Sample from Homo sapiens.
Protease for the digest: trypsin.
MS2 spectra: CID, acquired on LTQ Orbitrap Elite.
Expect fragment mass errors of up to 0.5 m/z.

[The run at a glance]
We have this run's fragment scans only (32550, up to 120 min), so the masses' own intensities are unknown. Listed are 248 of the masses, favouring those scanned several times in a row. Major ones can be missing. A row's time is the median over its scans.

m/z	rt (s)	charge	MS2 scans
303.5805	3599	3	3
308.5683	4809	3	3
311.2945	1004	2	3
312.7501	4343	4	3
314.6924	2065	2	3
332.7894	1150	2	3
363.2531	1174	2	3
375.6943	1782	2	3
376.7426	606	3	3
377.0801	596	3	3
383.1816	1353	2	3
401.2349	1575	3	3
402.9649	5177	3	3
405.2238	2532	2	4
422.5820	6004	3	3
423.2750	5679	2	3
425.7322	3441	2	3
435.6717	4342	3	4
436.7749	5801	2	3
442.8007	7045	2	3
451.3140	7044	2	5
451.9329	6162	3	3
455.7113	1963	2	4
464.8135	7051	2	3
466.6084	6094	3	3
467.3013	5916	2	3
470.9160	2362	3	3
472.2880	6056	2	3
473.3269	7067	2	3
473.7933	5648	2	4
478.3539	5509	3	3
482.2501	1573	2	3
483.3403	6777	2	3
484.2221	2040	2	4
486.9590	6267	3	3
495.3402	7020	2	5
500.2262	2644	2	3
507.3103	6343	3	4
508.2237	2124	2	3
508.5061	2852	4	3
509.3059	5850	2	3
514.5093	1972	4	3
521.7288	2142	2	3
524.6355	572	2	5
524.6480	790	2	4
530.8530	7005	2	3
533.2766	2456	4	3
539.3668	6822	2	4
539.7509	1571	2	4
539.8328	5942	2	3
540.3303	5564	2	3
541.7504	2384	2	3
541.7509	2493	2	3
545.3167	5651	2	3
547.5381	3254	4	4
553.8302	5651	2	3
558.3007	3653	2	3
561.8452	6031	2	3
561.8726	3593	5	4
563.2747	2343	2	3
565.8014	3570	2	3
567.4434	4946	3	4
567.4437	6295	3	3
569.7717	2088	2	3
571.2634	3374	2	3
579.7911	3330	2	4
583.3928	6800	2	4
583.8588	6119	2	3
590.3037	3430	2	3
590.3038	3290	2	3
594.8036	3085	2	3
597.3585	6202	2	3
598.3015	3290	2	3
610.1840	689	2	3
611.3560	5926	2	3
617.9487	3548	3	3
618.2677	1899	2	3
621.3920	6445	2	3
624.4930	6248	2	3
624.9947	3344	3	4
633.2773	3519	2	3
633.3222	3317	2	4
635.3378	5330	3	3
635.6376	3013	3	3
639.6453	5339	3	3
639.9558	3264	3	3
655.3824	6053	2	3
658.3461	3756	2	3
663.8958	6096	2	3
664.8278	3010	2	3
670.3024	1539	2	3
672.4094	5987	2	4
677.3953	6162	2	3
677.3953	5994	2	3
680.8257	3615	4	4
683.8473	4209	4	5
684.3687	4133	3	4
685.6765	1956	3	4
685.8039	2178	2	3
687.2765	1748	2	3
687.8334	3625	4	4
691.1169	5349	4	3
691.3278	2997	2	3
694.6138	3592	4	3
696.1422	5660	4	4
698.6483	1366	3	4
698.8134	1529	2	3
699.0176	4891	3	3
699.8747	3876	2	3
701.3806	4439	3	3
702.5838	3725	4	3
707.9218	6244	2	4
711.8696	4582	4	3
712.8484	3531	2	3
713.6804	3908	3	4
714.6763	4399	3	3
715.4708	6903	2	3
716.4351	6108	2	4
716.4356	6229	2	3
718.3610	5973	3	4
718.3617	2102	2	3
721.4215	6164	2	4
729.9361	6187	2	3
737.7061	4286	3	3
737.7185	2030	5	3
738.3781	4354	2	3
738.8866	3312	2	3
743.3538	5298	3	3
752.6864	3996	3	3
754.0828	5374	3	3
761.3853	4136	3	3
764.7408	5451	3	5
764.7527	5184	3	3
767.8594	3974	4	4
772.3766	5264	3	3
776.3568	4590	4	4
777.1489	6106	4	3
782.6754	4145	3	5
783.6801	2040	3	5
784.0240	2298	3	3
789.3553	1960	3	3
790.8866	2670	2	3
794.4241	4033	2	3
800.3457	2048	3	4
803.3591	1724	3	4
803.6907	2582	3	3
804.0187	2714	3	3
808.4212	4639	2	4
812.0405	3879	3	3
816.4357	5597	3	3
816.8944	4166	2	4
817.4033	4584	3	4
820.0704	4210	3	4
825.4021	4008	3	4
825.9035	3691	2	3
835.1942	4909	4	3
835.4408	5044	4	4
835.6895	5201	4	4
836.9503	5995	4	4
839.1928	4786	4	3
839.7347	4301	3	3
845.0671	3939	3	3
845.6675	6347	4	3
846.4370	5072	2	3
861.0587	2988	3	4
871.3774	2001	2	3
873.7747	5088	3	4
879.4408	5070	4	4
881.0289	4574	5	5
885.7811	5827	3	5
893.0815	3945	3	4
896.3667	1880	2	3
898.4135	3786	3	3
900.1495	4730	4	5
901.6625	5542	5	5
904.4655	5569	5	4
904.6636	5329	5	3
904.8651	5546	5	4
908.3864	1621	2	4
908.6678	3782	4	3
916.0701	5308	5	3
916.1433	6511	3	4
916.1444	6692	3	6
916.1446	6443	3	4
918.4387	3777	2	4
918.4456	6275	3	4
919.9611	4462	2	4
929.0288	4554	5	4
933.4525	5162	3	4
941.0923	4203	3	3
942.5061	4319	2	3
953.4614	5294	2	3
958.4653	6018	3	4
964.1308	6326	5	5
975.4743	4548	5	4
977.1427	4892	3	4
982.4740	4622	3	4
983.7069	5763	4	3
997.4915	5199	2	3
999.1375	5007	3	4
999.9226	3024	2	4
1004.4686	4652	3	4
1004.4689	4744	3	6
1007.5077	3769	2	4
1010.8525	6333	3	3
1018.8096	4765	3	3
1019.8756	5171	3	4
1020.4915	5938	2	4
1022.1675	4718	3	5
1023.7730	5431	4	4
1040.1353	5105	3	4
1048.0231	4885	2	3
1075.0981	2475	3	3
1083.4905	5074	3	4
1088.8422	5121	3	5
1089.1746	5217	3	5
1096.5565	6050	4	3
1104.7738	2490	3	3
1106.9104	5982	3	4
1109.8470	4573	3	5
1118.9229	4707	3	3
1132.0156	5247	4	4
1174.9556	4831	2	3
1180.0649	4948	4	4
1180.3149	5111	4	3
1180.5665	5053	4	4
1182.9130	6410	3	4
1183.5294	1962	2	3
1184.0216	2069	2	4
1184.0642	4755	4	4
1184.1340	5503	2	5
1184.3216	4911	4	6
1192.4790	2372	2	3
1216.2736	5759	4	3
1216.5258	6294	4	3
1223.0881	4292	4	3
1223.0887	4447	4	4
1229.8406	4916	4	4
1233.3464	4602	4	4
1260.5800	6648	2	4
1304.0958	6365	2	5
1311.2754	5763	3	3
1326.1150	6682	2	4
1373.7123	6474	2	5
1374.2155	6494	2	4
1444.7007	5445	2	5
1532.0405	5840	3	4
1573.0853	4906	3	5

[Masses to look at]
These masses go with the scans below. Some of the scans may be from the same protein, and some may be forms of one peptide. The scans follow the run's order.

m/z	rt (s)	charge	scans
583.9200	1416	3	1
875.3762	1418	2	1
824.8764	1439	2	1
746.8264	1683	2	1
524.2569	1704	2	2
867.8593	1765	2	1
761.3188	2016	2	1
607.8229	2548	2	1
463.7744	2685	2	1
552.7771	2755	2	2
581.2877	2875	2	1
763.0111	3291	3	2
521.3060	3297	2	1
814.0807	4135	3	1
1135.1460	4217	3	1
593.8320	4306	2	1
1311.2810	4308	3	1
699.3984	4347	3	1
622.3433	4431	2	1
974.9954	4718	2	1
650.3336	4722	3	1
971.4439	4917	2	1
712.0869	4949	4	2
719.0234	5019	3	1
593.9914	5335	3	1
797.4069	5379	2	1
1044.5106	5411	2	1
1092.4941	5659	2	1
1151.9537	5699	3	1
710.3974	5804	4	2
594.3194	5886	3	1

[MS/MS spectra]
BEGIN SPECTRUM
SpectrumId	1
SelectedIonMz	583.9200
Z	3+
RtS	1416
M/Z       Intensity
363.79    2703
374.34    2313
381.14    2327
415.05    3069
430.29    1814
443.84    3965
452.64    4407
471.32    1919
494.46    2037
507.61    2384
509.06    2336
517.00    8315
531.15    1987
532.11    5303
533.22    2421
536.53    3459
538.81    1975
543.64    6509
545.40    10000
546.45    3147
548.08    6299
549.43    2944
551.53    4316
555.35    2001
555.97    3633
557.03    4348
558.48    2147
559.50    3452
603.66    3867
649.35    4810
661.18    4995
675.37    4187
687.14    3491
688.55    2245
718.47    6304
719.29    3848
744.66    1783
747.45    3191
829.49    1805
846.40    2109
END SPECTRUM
Candidates, best first: {"SRGEEQGC(cam)QGDGDAGVK": "confident"}
Protein: Ras and Rab interactor 1 (RIN1, Q13671)
Labelled peaks: y4 (374.34); b4 (430.29); y5-H2O (471.32); b9++ (517.00); b10++ (545.40); y16+++ (555.35); b5 (559.50); y13++ (661.18); y8 (718.47); y8 isotope (719.29); y9-NH3 (829.49); y9 (846.40)

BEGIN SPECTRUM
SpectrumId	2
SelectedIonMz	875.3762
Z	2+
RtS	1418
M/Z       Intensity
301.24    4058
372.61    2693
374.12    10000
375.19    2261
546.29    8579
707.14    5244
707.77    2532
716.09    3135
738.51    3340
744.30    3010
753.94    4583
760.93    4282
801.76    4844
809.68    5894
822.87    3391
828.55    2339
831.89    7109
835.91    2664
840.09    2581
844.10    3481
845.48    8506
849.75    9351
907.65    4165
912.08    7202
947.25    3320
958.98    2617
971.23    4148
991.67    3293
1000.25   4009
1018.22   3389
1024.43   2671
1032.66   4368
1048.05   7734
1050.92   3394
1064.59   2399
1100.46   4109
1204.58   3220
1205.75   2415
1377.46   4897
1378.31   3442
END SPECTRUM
Candidates, best first: {"SRGEEQGC(cam)QGDGDAGVK": "fairly confident"}
Protein: Ras and Rab interactor 1 (RIN1, Q13671)
Labelled peaks: b3 (301.24); y4 (374.12); y4 isotope (375.19); y6 (546.29); b7 (744.30); y15++ (753.94); y9-H2O (828.55); y16++ (831.89); b11 (1204.58); b11 isotope (1205.75)

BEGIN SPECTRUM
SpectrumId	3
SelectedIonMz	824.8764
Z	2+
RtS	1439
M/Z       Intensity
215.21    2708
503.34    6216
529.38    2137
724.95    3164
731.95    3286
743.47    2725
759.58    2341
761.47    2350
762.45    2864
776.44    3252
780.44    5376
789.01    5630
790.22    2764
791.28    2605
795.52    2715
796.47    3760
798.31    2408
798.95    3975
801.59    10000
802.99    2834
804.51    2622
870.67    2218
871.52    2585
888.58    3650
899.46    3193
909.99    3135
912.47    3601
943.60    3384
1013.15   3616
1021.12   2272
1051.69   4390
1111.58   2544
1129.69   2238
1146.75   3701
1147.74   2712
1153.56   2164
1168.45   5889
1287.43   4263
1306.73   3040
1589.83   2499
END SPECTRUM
Candidates, best first: {"RSVC(cam)PGGSSPGSSSGGGR": "fairly confident"}
Protein: Ankyrin repeat domain-containing protein SOWAHC (SOWAHC, Q53LP3)
Labelled peaks: y2-NH3 (215.21); b4 (503.34); y9-H2O (743.47); y9 (761.47); b8 (801.59); b9-H2O (870.67); b9-NH3 (871.52); b9 (888.58); b12-H2O (1111.58); b12 (1129.69); y14 (1146.75); y14 isotope (1147.74); y15 (1306.73)

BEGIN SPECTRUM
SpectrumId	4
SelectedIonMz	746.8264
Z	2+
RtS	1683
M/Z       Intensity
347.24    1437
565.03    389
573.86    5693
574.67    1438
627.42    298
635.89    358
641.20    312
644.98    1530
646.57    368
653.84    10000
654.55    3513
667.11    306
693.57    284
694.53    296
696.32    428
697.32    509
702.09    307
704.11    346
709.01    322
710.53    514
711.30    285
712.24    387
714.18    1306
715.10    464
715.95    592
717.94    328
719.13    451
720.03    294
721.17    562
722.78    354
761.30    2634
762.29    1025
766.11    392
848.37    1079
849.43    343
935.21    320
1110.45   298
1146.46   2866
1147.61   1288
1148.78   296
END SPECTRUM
Against scan 3, the neutral mass is about 156.10 Da lighter. The peaks in common include that scan's y9 and y14. Shifted by that mass: that scan's b4 to 347.24 (b3 here).
Candidates, best first: {"SVC(cam)PGGSSPGSSSGGGR": "fairly confident"}
Protein: Ankyrin repeat domain-containing protein SOWAHC (SOWAHC, Q53LP3)
Labelled peaks: b3 (347.24); y14++ (573.86); b7-H2O (627.42); y15-H2O++ or b7 (644.98); y15++ (653.84); b8-H2O (714.18); b8-H2O isotope (715.10); y9 (761.30); y9 isotope (762.29); y10 (848.37); y10 isotope (849.43); y14 (1146.46); y14 isotope (1147.61)

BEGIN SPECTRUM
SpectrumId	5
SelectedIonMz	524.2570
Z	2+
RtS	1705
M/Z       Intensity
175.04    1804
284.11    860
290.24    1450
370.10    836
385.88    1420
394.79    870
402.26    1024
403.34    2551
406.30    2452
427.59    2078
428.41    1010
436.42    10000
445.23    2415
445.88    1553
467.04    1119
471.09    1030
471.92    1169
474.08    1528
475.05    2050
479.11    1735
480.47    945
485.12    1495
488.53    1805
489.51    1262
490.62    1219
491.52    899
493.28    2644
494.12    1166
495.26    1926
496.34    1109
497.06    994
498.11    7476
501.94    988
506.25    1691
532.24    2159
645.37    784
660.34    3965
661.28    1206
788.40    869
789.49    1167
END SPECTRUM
Candidates, best first: {"TGTQQELDR": "confident"}
Protein: Outer kinetochore KNL1 complex subunit ZWINT (ZWINT, O95229)
Labelled peaks: y1 (175.04); y2 (290.24); b4-H2O (370.10); y6++ (394.79); y3 (403.34); y7-H2O++ (436.42); y7++ (445.23); b5-H2O (498.11); y4 (532.24); b6 (645.37); y5 (660.34); y5 isotope (661.28); y6 (788.40)

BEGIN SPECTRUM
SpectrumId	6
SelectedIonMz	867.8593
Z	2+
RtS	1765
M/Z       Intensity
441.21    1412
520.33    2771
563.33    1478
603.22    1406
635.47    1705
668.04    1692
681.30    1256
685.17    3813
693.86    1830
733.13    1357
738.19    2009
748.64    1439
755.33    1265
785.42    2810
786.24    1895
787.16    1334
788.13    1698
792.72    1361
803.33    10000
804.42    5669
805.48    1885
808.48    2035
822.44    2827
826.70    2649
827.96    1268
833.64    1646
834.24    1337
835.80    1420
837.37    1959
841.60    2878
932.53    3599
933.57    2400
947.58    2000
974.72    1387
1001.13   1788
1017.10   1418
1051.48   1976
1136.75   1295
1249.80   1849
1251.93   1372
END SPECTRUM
Candidates, best first: {"C(cam)TSHSETPTVDDEEK": "confident"}
Protein: Supervillin (SVIL, O95425)
Labelled peaks: y4 (520.33); y5 (635.47); y12-H2O++ (685.17); y12++ (693.86); b7-H2O (785.42); y14++ (788.13); b7 (803.33); b7 isotope (804.42); y8 (932.53); y8 isotope (933.57); y11 (1249.80)

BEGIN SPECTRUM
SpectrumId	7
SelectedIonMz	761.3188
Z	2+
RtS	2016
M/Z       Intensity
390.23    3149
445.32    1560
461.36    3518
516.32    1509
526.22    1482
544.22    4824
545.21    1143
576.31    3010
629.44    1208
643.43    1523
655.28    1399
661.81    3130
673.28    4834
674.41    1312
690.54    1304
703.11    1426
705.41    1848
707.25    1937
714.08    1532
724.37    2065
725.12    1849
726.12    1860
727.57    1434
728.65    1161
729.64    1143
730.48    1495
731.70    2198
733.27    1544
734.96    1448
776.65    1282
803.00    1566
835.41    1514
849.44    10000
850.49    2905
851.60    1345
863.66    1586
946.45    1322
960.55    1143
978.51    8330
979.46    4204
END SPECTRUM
Candidates, best first: {"AEEDVESGEDAGASR": "confident"}
Protein: 1-phosphatidylinositol 4,5-bisphosphate phosphodiesterase eta-2 (PLCH2, O75038)
Labelled peaks: y4 (390.23); b4 (445.32); y5 (461.36); a5 (516.32); b5-H2O (526.22); b5 (544.22); b5 isotope (545.21); y6 (576.31); b6-H2O (655.28); b6 (673.28); b6 isotope (674.41); y7 (705.41); y14++ (726.12); y9 (849.44); y9 isotope (850.49); b9 (946.45); y10 (978.51); y10 isotope (979.46)

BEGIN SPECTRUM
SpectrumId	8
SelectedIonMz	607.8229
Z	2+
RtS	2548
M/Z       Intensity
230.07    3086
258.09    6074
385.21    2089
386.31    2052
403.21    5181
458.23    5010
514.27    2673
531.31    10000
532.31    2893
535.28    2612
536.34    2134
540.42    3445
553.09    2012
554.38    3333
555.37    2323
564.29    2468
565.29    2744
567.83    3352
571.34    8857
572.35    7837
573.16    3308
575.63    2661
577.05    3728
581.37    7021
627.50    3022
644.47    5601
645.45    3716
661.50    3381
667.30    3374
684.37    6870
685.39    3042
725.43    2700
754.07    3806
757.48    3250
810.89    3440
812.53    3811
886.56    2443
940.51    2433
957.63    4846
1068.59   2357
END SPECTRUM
Candidates, best first: {"QISEDAKAPQK": "leaning"}
Protein: Rap guanine nucleotide exchange factor 4 (RAPGEF4, Q8WZA2), if the peptide is right
Labelled peaks: b4 (458.23); y5 (571.34); b6 (644.47); y7 (757.48); y8 (886.56); b9 (940.51); b10 (1068.59)

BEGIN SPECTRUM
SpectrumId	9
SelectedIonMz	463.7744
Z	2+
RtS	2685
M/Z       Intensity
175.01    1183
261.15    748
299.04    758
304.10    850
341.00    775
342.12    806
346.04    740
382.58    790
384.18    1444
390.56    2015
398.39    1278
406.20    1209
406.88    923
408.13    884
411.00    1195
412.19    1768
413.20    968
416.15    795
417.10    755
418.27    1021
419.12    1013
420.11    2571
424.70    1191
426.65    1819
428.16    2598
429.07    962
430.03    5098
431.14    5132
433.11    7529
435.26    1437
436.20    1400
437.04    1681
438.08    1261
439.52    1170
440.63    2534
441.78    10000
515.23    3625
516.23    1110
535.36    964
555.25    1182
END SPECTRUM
Candidates, best first: {"LGAGISGPVR": "fairly confident"}
Protein: MAP kinase-activated protein kinase 5 (MAPKAPK5, Q8IW41)
Labelled peaks: y1 (175.01); b4 (299.04); b5 (412.19); y4 (428.16); y4 isotope (429.07); y5 (515.23); y5 isotope (516.23)

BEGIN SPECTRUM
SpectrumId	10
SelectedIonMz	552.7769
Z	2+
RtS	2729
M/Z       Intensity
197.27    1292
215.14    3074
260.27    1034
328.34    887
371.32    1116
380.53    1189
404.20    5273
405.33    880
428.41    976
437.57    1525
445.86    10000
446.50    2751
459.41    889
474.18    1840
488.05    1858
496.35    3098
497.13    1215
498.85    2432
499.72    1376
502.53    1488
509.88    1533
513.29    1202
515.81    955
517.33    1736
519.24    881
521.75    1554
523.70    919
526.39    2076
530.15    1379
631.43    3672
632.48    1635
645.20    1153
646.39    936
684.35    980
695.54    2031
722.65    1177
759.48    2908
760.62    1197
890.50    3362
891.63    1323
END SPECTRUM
Candidates, best first: {"ITMQNLNDR": "tentative", "LTMQNLNDR": "tentative"}
Mass alone cannot separate the I and L versions.
Protein: Keratin, type I cytoskeletal 19 (KRT19, P08727) (or a close relative)
Labelled peaks (top candidate): b2-H2O (197.27); b2 (215.14); b3-H2O (328.34); y6++ (380.53); y3 (404.20); y3 isotope (405.33); y7++ (445.86); b4 (474.18); y8++ (496.35); y4 (517.33); y5 (631.43); y5 isotope (632.48); b6-NH3 (684.35); y6 (759.48); y6 isotope (760.62); y7 (890.50); y7 isotope (891.63)

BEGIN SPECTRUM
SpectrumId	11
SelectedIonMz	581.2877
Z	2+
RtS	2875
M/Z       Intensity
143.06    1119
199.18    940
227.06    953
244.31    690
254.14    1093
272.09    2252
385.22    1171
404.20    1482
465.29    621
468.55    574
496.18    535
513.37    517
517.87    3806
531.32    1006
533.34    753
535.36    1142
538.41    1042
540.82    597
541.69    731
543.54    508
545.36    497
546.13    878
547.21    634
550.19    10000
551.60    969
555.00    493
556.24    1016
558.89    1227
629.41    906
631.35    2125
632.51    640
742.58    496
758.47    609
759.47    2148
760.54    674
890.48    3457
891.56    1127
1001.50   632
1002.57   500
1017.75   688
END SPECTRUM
Candidates, best first: {"(cam)-ITMQNLNDR": "tentative", "(cam)-LTMQNLNDR": "tentative"}
Mass alone cannot separate the I and L versions.
Protein: Keratin, type I cytoskeletal 19 (KRT19, P08727) (or a close relative)
Labelled peaks (top candidate): a1 (143.06); a2 (244.31); b2-H2O (254.14); b2 or y2-H2O (272.09); b3-H2O (385.22); y3 (404.20); y8++ (496.18); b4-H2O (513.37); b4 (531.32); y5 (631.35); y5 isotope (632.51); b6 (758.47); y6 (759.47); y6 isotope (760.54); y7 (890.48); y7 isotope (891.56)

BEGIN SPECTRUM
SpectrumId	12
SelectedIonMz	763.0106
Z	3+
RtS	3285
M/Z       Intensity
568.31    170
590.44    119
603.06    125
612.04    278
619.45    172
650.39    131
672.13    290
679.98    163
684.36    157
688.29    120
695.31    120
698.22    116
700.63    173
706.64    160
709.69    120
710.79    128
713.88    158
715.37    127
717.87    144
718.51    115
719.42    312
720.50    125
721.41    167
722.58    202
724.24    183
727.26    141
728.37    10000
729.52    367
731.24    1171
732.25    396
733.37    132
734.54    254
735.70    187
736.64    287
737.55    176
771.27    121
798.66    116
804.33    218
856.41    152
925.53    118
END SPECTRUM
Candidates, best first: {"TIQGSIEYSC(cam)PASNEC(cam)EITK": "tentative"}
Protein: Steroid hormone receptor ERR1 (ESRRA, P11474), if the peptide is right
Labelled peaks: -

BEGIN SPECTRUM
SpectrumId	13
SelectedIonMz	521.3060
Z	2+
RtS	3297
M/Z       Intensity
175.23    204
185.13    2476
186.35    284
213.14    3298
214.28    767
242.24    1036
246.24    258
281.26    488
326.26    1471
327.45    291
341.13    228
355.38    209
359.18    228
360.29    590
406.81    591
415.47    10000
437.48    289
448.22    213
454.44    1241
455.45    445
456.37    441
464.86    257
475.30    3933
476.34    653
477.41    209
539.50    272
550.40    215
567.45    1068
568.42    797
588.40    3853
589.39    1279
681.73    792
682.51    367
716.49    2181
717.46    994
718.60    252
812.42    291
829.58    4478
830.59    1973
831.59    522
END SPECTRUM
Candidates, best first: {"IVLQIDNAR": "confident"}
Protein: Keratin, type I cytoskeletal 19 (KRT19, P08727) (or a close relative)
Labelled peaks: y1 (175.23); a2 (185.13); b2 (213.14); y2 (246.24); b3 (326.26); y3 (360.29); y7++ (415.47); b4-NH3 (437.48); b4 (454.44); b4 isotope (455.45); y8++ (464.86); y4 (475.30); y4 isotope (476.34); a5 (539.50); b5-NH3 (550.40); b5 (567.45); y5 (588.40); y5 isotope (589.39); b6 (682.51); y6 (716.49); y6 isotope (717.46); y7-NH3 (812.42); y7 (829.58); y7 isotope (830.59)

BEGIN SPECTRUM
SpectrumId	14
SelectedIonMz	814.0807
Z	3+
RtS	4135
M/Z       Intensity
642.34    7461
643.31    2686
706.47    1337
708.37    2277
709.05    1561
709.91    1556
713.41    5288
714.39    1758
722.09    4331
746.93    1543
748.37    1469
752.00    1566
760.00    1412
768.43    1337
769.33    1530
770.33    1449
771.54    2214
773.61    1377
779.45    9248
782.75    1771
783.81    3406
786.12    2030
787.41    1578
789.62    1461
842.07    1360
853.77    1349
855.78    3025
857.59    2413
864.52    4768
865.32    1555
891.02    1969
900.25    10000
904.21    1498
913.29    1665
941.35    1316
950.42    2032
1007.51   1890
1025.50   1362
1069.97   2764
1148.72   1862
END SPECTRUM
Candidates, best first: {"RQQQLAGN(deam)GAPFEESLAPLQER": "tentative", "RQ(deam)QQLAGNGAPFEESLAPLQER": "doubtful", "RQQ(deam)QLAGNGAPFEESLAPLQER": "doubtful", "RQQQ(deam)LAGNGAPFEESLAPLQER": "doubtful"}
Too few site-determining ions to place the modification firmly.
Protein: Signal transducer and activator of transcription 6 (STAT6, P42226), if the peptide is right
Labelled peaks (top candidate): y5 (642.34); y5 isotope (643.31); y12++ or b6-NH3 (708.37); y6 (713.41); y6 isotope (714.39); b16++ (864.52); b17++ (900.25); y18++ (950.42); b10-H2O (1007.51); b10 (1025.50)

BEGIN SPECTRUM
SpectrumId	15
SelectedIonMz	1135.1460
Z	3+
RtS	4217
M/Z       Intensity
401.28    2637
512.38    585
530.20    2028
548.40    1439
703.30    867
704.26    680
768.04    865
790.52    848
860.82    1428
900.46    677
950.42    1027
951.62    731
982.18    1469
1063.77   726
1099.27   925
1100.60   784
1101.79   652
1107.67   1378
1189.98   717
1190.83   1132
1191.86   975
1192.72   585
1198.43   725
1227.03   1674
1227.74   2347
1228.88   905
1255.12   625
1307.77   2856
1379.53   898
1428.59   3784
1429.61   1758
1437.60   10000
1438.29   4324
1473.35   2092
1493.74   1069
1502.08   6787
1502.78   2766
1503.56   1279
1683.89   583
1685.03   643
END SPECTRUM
Candidates, best first: {"LDTEAPYC(cam)GPSSYNQGQ(deam)ESGAGC(cam)GPGDVFPER": "tentative", "LDTEAPYC(cam)GPSSYN(deam)QGQESGAGC(cam)GPGDVFPER": "doubtful", "LDTEAPYC(cam)GPSSYNQ(deam)GQESGAGC(cam)GPGDVFPER": "doubtful"}
Too few site-determining ions to place the modification firmly.
Protein: Keratinocyte proline-rich protein (KPRP, Q5T749) (or a close relative)
Labelled peaks (top candidate): y3 (401.28); b5-H2O (512.38); b5 (530.20); y4 (548.40); y14++ (703.30); y15++ (768.04); b7 (790.52); y17++ (860.82); b8 (950.42); y19++ (982.18); y20++ (1063.77); y23-H2O++ (1189.98); y11 or y23-NH3++ (1190.83); y24++ (1227.74); y25++ (1307.77); b27++ (1379.53); b28++ (1428.59); y27++ (1437.60); y28++ (1473.35); b29++ (1502.08); b15 (1683.89); b15 isotope (1685.03)

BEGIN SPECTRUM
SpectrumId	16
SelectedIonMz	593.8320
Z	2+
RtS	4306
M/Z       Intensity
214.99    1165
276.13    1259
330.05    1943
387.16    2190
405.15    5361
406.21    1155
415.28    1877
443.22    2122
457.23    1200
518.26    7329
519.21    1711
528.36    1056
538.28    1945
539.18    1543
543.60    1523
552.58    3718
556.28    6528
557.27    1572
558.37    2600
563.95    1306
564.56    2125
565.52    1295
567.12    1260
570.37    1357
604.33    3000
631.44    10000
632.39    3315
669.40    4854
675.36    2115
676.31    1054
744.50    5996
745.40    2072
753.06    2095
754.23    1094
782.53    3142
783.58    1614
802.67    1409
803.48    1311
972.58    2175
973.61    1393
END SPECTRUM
Candidates, best first: {"VDDLLIIEEK": "confident"}
Protein: Cytoplasmic dynein 1 heavy chain 1 (DYNC1H1, Q14204)
Labelled peaks: b2 (214.99); y2 (276.13); b3 (330.05); y3-H2O (387.16); y3 (405.15); y3 isotope (406.21); a4 (415.28); b4 (443.22); y4 (518.26); y4 isotope (519.21); a5 (528.36); b5-H2O (538.28); b5 (556.28); b5 isotope (557.27); y5 (631.44); y5 isotope (632.39); b6 (669.40); y6 (744.50); y6 isotope (745.40); b7 (782.53); b7 isotope (783.58); y8 (972.58); y8 isotope (973.61)

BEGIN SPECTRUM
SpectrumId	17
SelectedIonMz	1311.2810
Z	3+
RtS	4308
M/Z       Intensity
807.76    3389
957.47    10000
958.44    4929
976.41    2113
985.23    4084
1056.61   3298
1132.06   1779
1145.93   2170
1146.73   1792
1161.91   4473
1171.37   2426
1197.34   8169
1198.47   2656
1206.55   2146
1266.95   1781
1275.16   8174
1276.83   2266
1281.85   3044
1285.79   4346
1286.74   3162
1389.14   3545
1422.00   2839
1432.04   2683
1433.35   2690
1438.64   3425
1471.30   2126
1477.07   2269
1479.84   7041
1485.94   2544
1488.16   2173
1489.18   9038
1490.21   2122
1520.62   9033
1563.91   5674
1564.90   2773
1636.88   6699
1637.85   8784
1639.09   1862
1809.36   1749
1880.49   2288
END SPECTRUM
Candidates, best first: {"SEVASSVFSSSSTQGVTNHAPLSGESLTQVGSDC(cam)YTVR": "tentative"}
Protein: Oxysterol-binding protein-related protein 11 (OSBPL11, Q9BXB4), if the peptide is right
Labelled peaks: b8 (807.76); y8 (957.47); y8 isotope (958.44); y9 (1056.61); y35+++ (1206.55); y11 (1285.79); y11 isotope (1286.74); y26++ (1389.14); b29++ (1438.64); y13 (1485.94); b30++ (1488.16); y31++ (1636.88)

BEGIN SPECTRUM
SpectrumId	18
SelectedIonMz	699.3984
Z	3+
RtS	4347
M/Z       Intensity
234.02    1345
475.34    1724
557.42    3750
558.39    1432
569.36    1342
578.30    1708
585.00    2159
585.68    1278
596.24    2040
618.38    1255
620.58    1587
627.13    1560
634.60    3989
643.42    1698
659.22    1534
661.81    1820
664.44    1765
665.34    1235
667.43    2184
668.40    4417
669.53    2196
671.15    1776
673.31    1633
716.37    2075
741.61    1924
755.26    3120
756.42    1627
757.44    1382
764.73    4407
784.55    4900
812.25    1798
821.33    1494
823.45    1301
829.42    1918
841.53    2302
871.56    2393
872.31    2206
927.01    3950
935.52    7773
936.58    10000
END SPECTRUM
Compared with scan 13, the neutral mass is about 1054.58 Da heavier. Shared peaks include scan 13's y4, y6 and y7.
Candidates, best first: {"ILGATIENSRIVLQIDNAR": "confident"}
Protein: Keratin, type I cytoskeletal 19 (KRT19, P08727) (or a close relative)
Labelled peaks: y4 (475.34); b6 (569.36); b11++ (585.00); b12++ (634.60); y18+++ (661.81); y6 (716.37); b14++ (755.26); y13++ (764.73); y14++ (821.33); y7 (829.42); y15++ (871.56); y17++ (935.52)

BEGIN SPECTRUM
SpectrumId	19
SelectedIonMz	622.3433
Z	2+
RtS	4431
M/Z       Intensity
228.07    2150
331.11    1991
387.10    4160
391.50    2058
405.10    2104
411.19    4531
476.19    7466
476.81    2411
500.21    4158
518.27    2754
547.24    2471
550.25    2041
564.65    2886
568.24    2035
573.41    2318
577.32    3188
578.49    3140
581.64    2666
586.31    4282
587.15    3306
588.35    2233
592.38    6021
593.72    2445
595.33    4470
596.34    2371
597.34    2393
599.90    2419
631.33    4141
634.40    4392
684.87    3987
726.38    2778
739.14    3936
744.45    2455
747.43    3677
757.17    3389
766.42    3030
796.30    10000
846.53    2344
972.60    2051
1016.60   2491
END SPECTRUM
Relative to scan 16, this peptide measures about 57.02 Da heavier. The peaks in common include scan 16's y3, y4, y5, y6 and y8. Moved by the same mass: that scan's b3 to 387.10, b4 to 500.21, b6 to 726.38.
Candidates, best first: {"(cam)-VDDLLIIEEK": "tentative", "VD(cam)DLLIIEEK": "doubtful"}
Too few site-determining ions to place the modification firmly.
Protein: Cytoplasmic dynein 1 heavy chain 1 (DYNC1H1, Q14204), if the peptide is right
Labelled peaks (top candidate): b3 (387.10); y3 (405.10); b4 (500.21); y4 (518.27); b5-H2O (595.33); y5 (631.33); b6 (726.38); y6 (744.45); y8 (972.60)

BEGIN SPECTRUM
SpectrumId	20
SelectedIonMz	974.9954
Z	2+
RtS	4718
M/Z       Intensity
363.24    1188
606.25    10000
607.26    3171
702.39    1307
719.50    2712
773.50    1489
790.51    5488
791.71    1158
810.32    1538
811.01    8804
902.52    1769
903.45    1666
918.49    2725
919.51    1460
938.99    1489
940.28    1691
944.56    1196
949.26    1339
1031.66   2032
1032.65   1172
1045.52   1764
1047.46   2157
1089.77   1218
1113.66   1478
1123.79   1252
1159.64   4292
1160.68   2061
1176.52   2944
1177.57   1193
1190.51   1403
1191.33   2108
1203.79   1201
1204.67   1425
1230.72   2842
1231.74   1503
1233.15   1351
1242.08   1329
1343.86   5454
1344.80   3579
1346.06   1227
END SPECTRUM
Candidates, best first: {"AVVQYLVEEGAAIDQTDK": "fairly confident"}
Protein: Protein TANC1 (TANC1, Q9C0D5)
Labelled peaks: y3 (363.24); y5 (606.25); y5 isotope (607.26); y6-NH3 (702.39); y6 (719.50); b7 (773.50); y7 (790.51); b8 (902.52); y9 (918.49); y9 isotope (919.51); b9 (1031.66); b9 isotope (1032.65); y10 (1047.46); b11 (1159.64); b11 isotope (1160.68); y11 (1176.52); y11 isotope (1177.57); b12 (1230.72); b12 isotope (1231.74); b13 (1343.86); b13 isotope (1344.80)

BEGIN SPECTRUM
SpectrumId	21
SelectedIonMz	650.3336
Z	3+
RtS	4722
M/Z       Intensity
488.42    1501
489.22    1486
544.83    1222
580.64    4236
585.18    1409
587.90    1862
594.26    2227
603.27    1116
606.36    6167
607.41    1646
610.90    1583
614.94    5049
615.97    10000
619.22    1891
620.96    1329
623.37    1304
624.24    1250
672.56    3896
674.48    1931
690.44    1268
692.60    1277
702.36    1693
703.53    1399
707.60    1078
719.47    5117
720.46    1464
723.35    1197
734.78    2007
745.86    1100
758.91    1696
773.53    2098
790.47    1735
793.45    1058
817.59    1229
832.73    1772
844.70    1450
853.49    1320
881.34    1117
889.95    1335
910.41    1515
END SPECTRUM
Same neutral mass as scan 20, at another charge and at about the same time. Recurring here: scan 20's b7, y5, y6 and y7.
Candidates, best first: {"AVVQYLVEEGAAIDQTDK": "fairly confident"}
Protein: Protein TANC1 (TANC1, Q9C0D5)
Labelled peaks: b10++ (544.83); b11++ (580.64); y5 (606.36); y5 isotope (607.41); b12++ (615.97); b13++ (672.56); b6 (674.48); y6-NH3 (702.36); y6 (719.47); y6 isotope (720.46); b7 (773.53); y7 (790.47); b16++ (844.70); y16++ (889.95)

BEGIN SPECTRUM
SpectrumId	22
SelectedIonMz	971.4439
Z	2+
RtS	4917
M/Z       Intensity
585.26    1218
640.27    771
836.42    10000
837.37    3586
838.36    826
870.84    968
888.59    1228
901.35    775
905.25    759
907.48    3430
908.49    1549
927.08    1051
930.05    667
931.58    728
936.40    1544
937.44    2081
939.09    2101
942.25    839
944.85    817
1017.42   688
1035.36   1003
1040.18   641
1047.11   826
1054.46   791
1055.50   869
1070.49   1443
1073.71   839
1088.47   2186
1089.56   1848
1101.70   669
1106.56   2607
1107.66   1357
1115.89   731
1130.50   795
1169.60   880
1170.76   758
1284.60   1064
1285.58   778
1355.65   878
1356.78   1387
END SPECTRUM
Candidates, best first: {"SLGDLTADDFAPSFEGGSR": "fairly confident"}
Protein: 1-phosphatidylinositol 4,5-bisphosphate phosphodiesterase eta-2 (PLCH2, O75038)
Labelled peaks: y11++ (585.26); b7-H2O (640.27); y8 (836.42); y8 isotope (837.37); b9 (888.59); y9 (907.48); y9 isotope (908.49); b10-H2O (1017.42); y10 (1054.46); b11-H2O (1088.47); b11-H2O isotope (1089.56); b11 (1106.56); b11 isotope (1107.66); y11 (1169.60); y11 isotope (1170.76); y12 (1284.60); y12 isotope (1285.58); y13 (1355.65)

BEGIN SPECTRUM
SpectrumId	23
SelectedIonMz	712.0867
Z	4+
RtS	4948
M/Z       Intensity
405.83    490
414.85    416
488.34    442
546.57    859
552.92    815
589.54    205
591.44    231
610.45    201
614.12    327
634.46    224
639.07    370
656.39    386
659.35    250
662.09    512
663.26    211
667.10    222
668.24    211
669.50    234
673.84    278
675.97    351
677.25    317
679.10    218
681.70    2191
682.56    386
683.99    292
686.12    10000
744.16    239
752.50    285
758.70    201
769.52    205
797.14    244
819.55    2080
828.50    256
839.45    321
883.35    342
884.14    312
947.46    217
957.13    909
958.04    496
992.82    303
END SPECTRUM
Candidates, best first: {"IC(cam)DPGLTAFEPEALGNLVEGMDFH(cam)R": "doubtful", "IC(cam)DPGLTAFEPEALGNLVEGM(cam)DFHR": "doubtful", "IC(cam)DPGLTAFEPEALGNLVEGMD(cam)FHR": "doubtful"}
Too few site-determining ions to place the modification firmly.
Protein: Calcium/calmodulin-dependent protein kinase type II subunit delta (CAMK2D, Q13557), if the peptide is right
Labelled peaks (top candidate): b10++ (552.92); b6 (656.39); y6 (819.55); b8 (828.50)

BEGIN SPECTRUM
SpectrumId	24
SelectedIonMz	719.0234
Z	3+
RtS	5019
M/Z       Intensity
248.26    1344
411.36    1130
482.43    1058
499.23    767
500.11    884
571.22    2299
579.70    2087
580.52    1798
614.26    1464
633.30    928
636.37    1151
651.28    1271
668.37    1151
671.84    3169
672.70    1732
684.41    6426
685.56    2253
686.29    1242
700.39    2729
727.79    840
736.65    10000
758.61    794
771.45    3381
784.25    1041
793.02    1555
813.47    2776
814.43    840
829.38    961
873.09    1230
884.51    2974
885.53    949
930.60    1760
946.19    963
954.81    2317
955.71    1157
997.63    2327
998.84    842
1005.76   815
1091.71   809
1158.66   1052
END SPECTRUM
Candidates, best first: {"VTEQLIEAINNGDFEAYTK": "confident"}
Protein: Calcium/calmodulin-dependent protein kinase type II subunit delta (CAMK2D, Q13557)
Labelled peaks: y2 (248.26); y3 (411.36); y4 (482.43); b9++ (499.23); y10++ (579.70); y11++ (636.37); y12++ (671.84); b6 (684.41); b6 isotope (685.56); y13++ (736.65); y6 (758.61); y14++ (793.02); b7 (813.47); b7 isotope (814.43); b16++ (873.09); b8 (884.51); b8 isotope (885.53); y8 (930.60); b17++ (954.81); b9 (997.63); y10 (1158.66)

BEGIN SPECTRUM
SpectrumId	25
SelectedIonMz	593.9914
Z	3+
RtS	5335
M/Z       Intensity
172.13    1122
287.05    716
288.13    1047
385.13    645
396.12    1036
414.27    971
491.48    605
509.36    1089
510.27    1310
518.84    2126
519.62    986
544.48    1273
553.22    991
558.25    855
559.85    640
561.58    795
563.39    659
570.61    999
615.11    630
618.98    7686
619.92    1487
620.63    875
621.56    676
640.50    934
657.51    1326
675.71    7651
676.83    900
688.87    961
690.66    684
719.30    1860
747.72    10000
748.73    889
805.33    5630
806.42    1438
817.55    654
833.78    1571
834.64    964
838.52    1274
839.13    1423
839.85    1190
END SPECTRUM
Candidates, best first: {"NGDGSLSIGEVLQLLHK": "confident"}
Protein: 1-phosphatidylinositol 4,5-bisphosphate phosphodiesterase eta-2 (PLCH2, O75038)
Labelled peaks: b2 (172.13); b3 (287.05); y4 (510.27); y9++ (518.84); b6 (544.48); y11++ (618.98); y12++ (675.71); y13++ (719.30); y14++ (747.72); y15++ (805.33); b16++ (817.55); y16++ (833.78)

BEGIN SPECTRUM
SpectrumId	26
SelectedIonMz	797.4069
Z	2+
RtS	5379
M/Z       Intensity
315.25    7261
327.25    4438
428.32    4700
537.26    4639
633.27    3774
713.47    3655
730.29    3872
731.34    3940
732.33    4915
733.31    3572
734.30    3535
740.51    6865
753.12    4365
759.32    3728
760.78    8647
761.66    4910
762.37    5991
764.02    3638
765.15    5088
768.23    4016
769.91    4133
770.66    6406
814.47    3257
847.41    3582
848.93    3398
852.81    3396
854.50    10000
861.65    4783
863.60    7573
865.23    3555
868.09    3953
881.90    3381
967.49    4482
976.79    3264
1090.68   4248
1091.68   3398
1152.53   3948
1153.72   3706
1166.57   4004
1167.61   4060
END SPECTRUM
Candidates, best first: {"(cam)-WAIAQLNYADMLK": "tentative"}
Protein: Cytoplasmic dynein 1 heavy chain 1 (DYNC1H1, Q14204), if the peptide is right
Labelled peaks: b2 (315.25); b3 (428.32); y6 or b6 (740.51); y7 (854.50); y8 (967.49); y10 (1166.57)

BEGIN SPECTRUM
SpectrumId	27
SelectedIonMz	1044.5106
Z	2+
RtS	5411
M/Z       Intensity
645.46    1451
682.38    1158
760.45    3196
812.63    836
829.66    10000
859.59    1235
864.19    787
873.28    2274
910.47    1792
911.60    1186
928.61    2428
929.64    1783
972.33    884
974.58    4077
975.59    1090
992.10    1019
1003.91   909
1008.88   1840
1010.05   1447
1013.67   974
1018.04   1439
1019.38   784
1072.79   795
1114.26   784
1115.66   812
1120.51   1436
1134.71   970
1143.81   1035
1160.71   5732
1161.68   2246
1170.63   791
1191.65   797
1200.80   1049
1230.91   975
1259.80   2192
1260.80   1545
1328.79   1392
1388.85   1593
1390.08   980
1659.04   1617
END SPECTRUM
Candidates, best first: {"DDLSPTAEVWDVDQGLISK": "confident"}
Protein: Striatin-3 (STRN3, Q13033)
Labelled peaks: y6 (645.46); b7-H2O (682.38); y7 (760.45); y15++ (829.66); y8 (859.59); y16-H2O++ (864.19); y16++ (873.28); b9-H2O (910.47); b9-H2O isotope (911.60); b9 (928.61); y9 (974.58); y9 isotope (975.59); y10 (1160.71); y10 isotope (1161.68); y11 (1259.80); y11 isotope (1260.80); b12 (1328.79); y12 (1388.85)

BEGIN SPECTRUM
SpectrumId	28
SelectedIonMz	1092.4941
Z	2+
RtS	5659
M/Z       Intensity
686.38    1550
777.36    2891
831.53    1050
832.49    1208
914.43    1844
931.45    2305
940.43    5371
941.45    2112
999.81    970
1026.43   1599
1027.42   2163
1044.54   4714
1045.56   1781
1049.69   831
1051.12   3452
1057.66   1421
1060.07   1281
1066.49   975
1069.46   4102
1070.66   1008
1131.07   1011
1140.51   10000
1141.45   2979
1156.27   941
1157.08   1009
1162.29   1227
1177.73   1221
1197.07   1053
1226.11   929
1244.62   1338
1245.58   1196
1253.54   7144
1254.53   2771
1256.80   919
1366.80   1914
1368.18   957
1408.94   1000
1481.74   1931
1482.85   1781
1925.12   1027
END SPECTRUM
Candidates, best first: {"VC(cam)DNTLDIIAEYDEEWAK": "fairly confident"}
Protein: Kinesin-associated protein 3 (KIFAP3, Q92845)
Labelled peaks: b6-NH3 (686.38); y6 (777.36); b8-NH3 (914.43); b8 (931.45); y7 (940.43); y7 isotope (941.45); b9-H2O (1026.43); b9-NH3 (1027.42); b9 (1044.54); b9 isotope (1045.56); y8 (1069.46); y9 (1140.51); y9 isotope (1141.45); b11 (1244.62); b11 isotope (1245.58); y10 (1253.54); y10 isotope (1254.53); y11 (1366.80); y12 (1481.74); y12 isotope (1482.85)

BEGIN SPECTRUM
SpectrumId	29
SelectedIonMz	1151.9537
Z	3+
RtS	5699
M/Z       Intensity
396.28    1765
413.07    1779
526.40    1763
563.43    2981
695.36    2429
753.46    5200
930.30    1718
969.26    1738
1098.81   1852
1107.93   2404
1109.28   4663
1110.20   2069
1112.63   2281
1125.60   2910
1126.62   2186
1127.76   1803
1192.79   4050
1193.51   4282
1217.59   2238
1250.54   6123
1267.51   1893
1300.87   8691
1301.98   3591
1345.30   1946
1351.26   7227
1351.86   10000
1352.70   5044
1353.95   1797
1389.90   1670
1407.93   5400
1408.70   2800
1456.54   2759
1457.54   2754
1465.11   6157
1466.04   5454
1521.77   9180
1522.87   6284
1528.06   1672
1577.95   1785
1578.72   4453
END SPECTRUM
Candidates, best first: {"(cam)-NQILNLTTDNANILLQIDNARLAADDFRLK": "doubtful"}
Protein: Keratin, type I cytoskeletal 10 (KRT10, P13645) (or a close relative), if the peptide is right
Labelled peaks: b3-NH3 (396.28); b3 (413.07); b4 (526.40); y4 (563.43); y12++ (695.36); b6 (753.46); y16++ (930.30); b20++ (1125.60); y21++ (1192.79); y22++ (1250.54); y23++ (1300.87); y24++ (1351.26); y12 (1389.90); y25++ (1407.93); y26++ (1465.11); y27++ (1521.77); y28++ or b14-H2O (1577.95); b14-NH3 (1578.72)

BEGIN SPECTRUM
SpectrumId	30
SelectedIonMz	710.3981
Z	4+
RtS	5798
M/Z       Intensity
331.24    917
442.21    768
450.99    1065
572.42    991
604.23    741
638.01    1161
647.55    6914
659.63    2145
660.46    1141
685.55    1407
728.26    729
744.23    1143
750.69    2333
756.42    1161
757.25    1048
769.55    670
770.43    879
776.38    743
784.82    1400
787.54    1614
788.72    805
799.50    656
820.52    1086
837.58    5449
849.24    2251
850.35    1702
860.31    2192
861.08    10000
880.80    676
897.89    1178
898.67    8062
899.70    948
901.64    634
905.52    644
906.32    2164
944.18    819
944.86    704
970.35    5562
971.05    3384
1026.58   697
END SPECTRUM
Candidates, best first: {"(cam)-SEITELRRNVQALEIELQSQLALK": "tentative", "SEITE(cam)LRRNVQALEIELQSQLALK": "doubtful", "SE(cam)ITELRRNVQALEIELQSQLALK": "doubtful"}
Too few site-determining ions to place the modification firmly.
Protein: Keratin, type I cytoskeletal 10 (KRT10, P13645) (or a close relative), if the peptide is right
Labelled peaks (top candidate): y3 (331.24); y8++ (450.99); y5 (572.42); b15+++ (604.23); y6 (659.63); y6 isotope (660.46); y7-H2O (769.55); y7-NH3 (770.43); b13++ or y20+++ (784.82); y7 (787.54); y7 isotope (788.72); b20+++ (799.50); b14++ (849.24); b15++ (905.52); b16++ (970.35); b17++ (1026.58)

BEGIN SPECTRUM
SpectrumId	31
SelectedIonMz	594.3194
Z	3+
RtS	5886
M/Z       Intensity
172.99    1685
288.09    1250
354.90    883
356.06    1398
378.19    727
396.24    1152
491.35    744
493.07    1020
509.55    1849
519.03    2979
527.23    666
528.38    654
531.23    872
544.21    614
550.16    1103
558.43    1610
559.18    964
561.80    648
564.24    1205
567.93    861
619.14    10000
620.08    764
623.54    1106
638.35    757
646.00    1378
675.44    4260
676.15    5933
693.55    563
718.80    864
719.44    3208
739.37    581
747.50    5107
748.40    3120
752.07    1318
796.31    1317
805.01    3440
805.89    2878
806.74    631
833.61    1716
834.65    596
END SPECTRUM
Against scan 25, this peptide measures about 0.98 Da heavier. The peaks in common include scan 25's y9++, y11++, y12++, y14++ and y15++.
Candidates, best first: {"N(deam)GDGSLSIGEVLQLLHK": "confident"}
Protein: 1-phosphatidylinositol 4,5-bisphosphate phosphodiesterase eta-2 (PLCH2, O75038)
Labelled peaks: b2 (172.99); b3 (288.09); y9++ (519.03); b6-H2O (527.23); y11++ (619.14); y5 (638.35); y12++ (675.44); y13++ (718.80); y14++ (747.50); y15++ (805.01); y16++ or y7-NH3 (833.61)

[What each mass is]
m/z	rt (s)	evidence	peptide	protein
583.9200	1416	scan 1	SRGEEQGC(cam)QGDGDAGVK	RIN1
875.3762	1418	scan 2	SRGEEQGC(cam)QGDGDAGVK	RIN1
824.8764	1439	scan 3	RSVC(cam)PGGSSPGSSSGGGR	SOWAHC
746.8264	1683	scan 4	SVC(cam)PGGSSPGSSSGGGR	SOWAHC
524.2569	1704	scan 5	TGTQQELDR	ZWINT
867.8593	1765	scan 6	C(cam)TSHSETPTVDDEEK	SVIL
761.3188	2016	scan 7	AEEDVESGEDAGASR	PLCH2
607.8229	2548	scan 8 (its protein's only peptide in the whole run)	QISEDAKAPQK (uncertain)	RAPGEF4, if the peptide is right (rests on one peptide)
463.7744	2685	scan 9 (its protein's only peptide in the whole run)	LGAGISGPVR	MAPKAPK5 (rests on one peptide)
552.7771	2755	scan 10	ITMQNLNDR (I or L uncertain)	KRT19 (or a close relative)
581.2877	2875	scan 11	(cam)-ITMQNLNDR (I or L uncertain)	KRT19 (or a close relative)
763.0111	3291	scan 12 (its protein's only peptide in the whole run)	TIQGSIEYSC(cam)PASNEC(cam)EITK (only a guess)	ESRRA, if the peptide is right (rests on one peptide)
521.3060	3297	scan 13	IVLQIDNAR	KRT19 (or a close relative)
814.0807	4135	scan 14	RQQQLAGN(deam)GAPFEESLAPLQER (uncertain)	STAT6, if the peptide is right
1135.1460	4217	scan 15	LDTEAPYC(cam)GPSSYNQGQ(deam)ESGAGC(cam)GPGDVFPER (site uncertain)	KPRP (or a close relative)
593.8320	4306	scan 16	VDDLLIIEEK	DYNC1H1
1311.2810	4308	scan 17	SEVASSVFSSSSTQGVTNHAPLSGESLTQVGSDC(cam)YTVR (uncertain)	OSBPL11, if the peptide is right
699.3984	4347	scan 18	ILGATIENSRIVLQIDNAR	KRT19 (or a close relative)
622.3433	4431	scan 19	(cam)-VDDLLIIEEK (uncertain)	DYNC1H1, if the peptide is right
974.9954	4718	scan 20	AVVQYLVEEGAAIDQTDK	TANC1
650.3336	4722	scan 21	AVVQYLVEEGAAIDQTDK	TANC1
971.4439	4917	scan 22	SLGDLTADDFAPSFEGGSR	PLCH2
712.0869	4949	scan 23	IC(cam)DPGLTAFEPEALGNLVEGMDFH(cam)R (only a guess)	CAMK2D, if the peptide is right
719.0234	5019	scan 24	VTEQLIEAINNGDFEAYTK	CAMK2D
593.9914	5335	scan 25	NGDGSLSIGEVLQLLHK	PLCH2
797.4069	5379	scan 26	(cam)-WAIAQLNYADMLK (only a guess)	DYNC1H1, if the peptide is right
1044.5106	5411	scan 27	DDLSPTAEVWDVDQGLISK	STRN3
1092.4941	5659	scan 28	VC(cam)DNTLDIIAEYDEEWAK	KIFAP3
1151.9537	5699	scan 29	(cam)-NQILNLTTDNANILLQIDNARLAADDFRLK (only a guess)	KRT10 (or a close relative), if the peptide is right
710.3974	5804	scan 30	(cam)-SEITELRRNVQALEIELQSQLALK (only a guess)	KRT10 (or a close relative), if the peptide is right
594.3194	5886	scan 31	N(deam)GDGSLSIGEVLQLLHK	PLCH2

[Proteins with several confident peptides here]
- Scans 3 and 4: 2 peptides of Ankyrin repeat domain-containing protein SOWAHC (SOWAHC, Q53LP3). These scans cover residues 218-235 of its 525 residues.
- Scans 7, 22, 25 and 31: 3 peptides of 1-phosphatidylinositol 4,5-bisphosphate phosphodiesterase eta-2 (PLCH2, O75038). These scans cover residues 184-200, 556-570 and 1256-1274 of its 1416 residues.
- Scans 10, 11, 13 and 18: 3 peptides of Keratin, type I cytoskeletal 19 (KRT19, P08727). These scans cover residues 82-90 and 141-159 of its 400 residues. 2 of the peptides could also come from a close relative.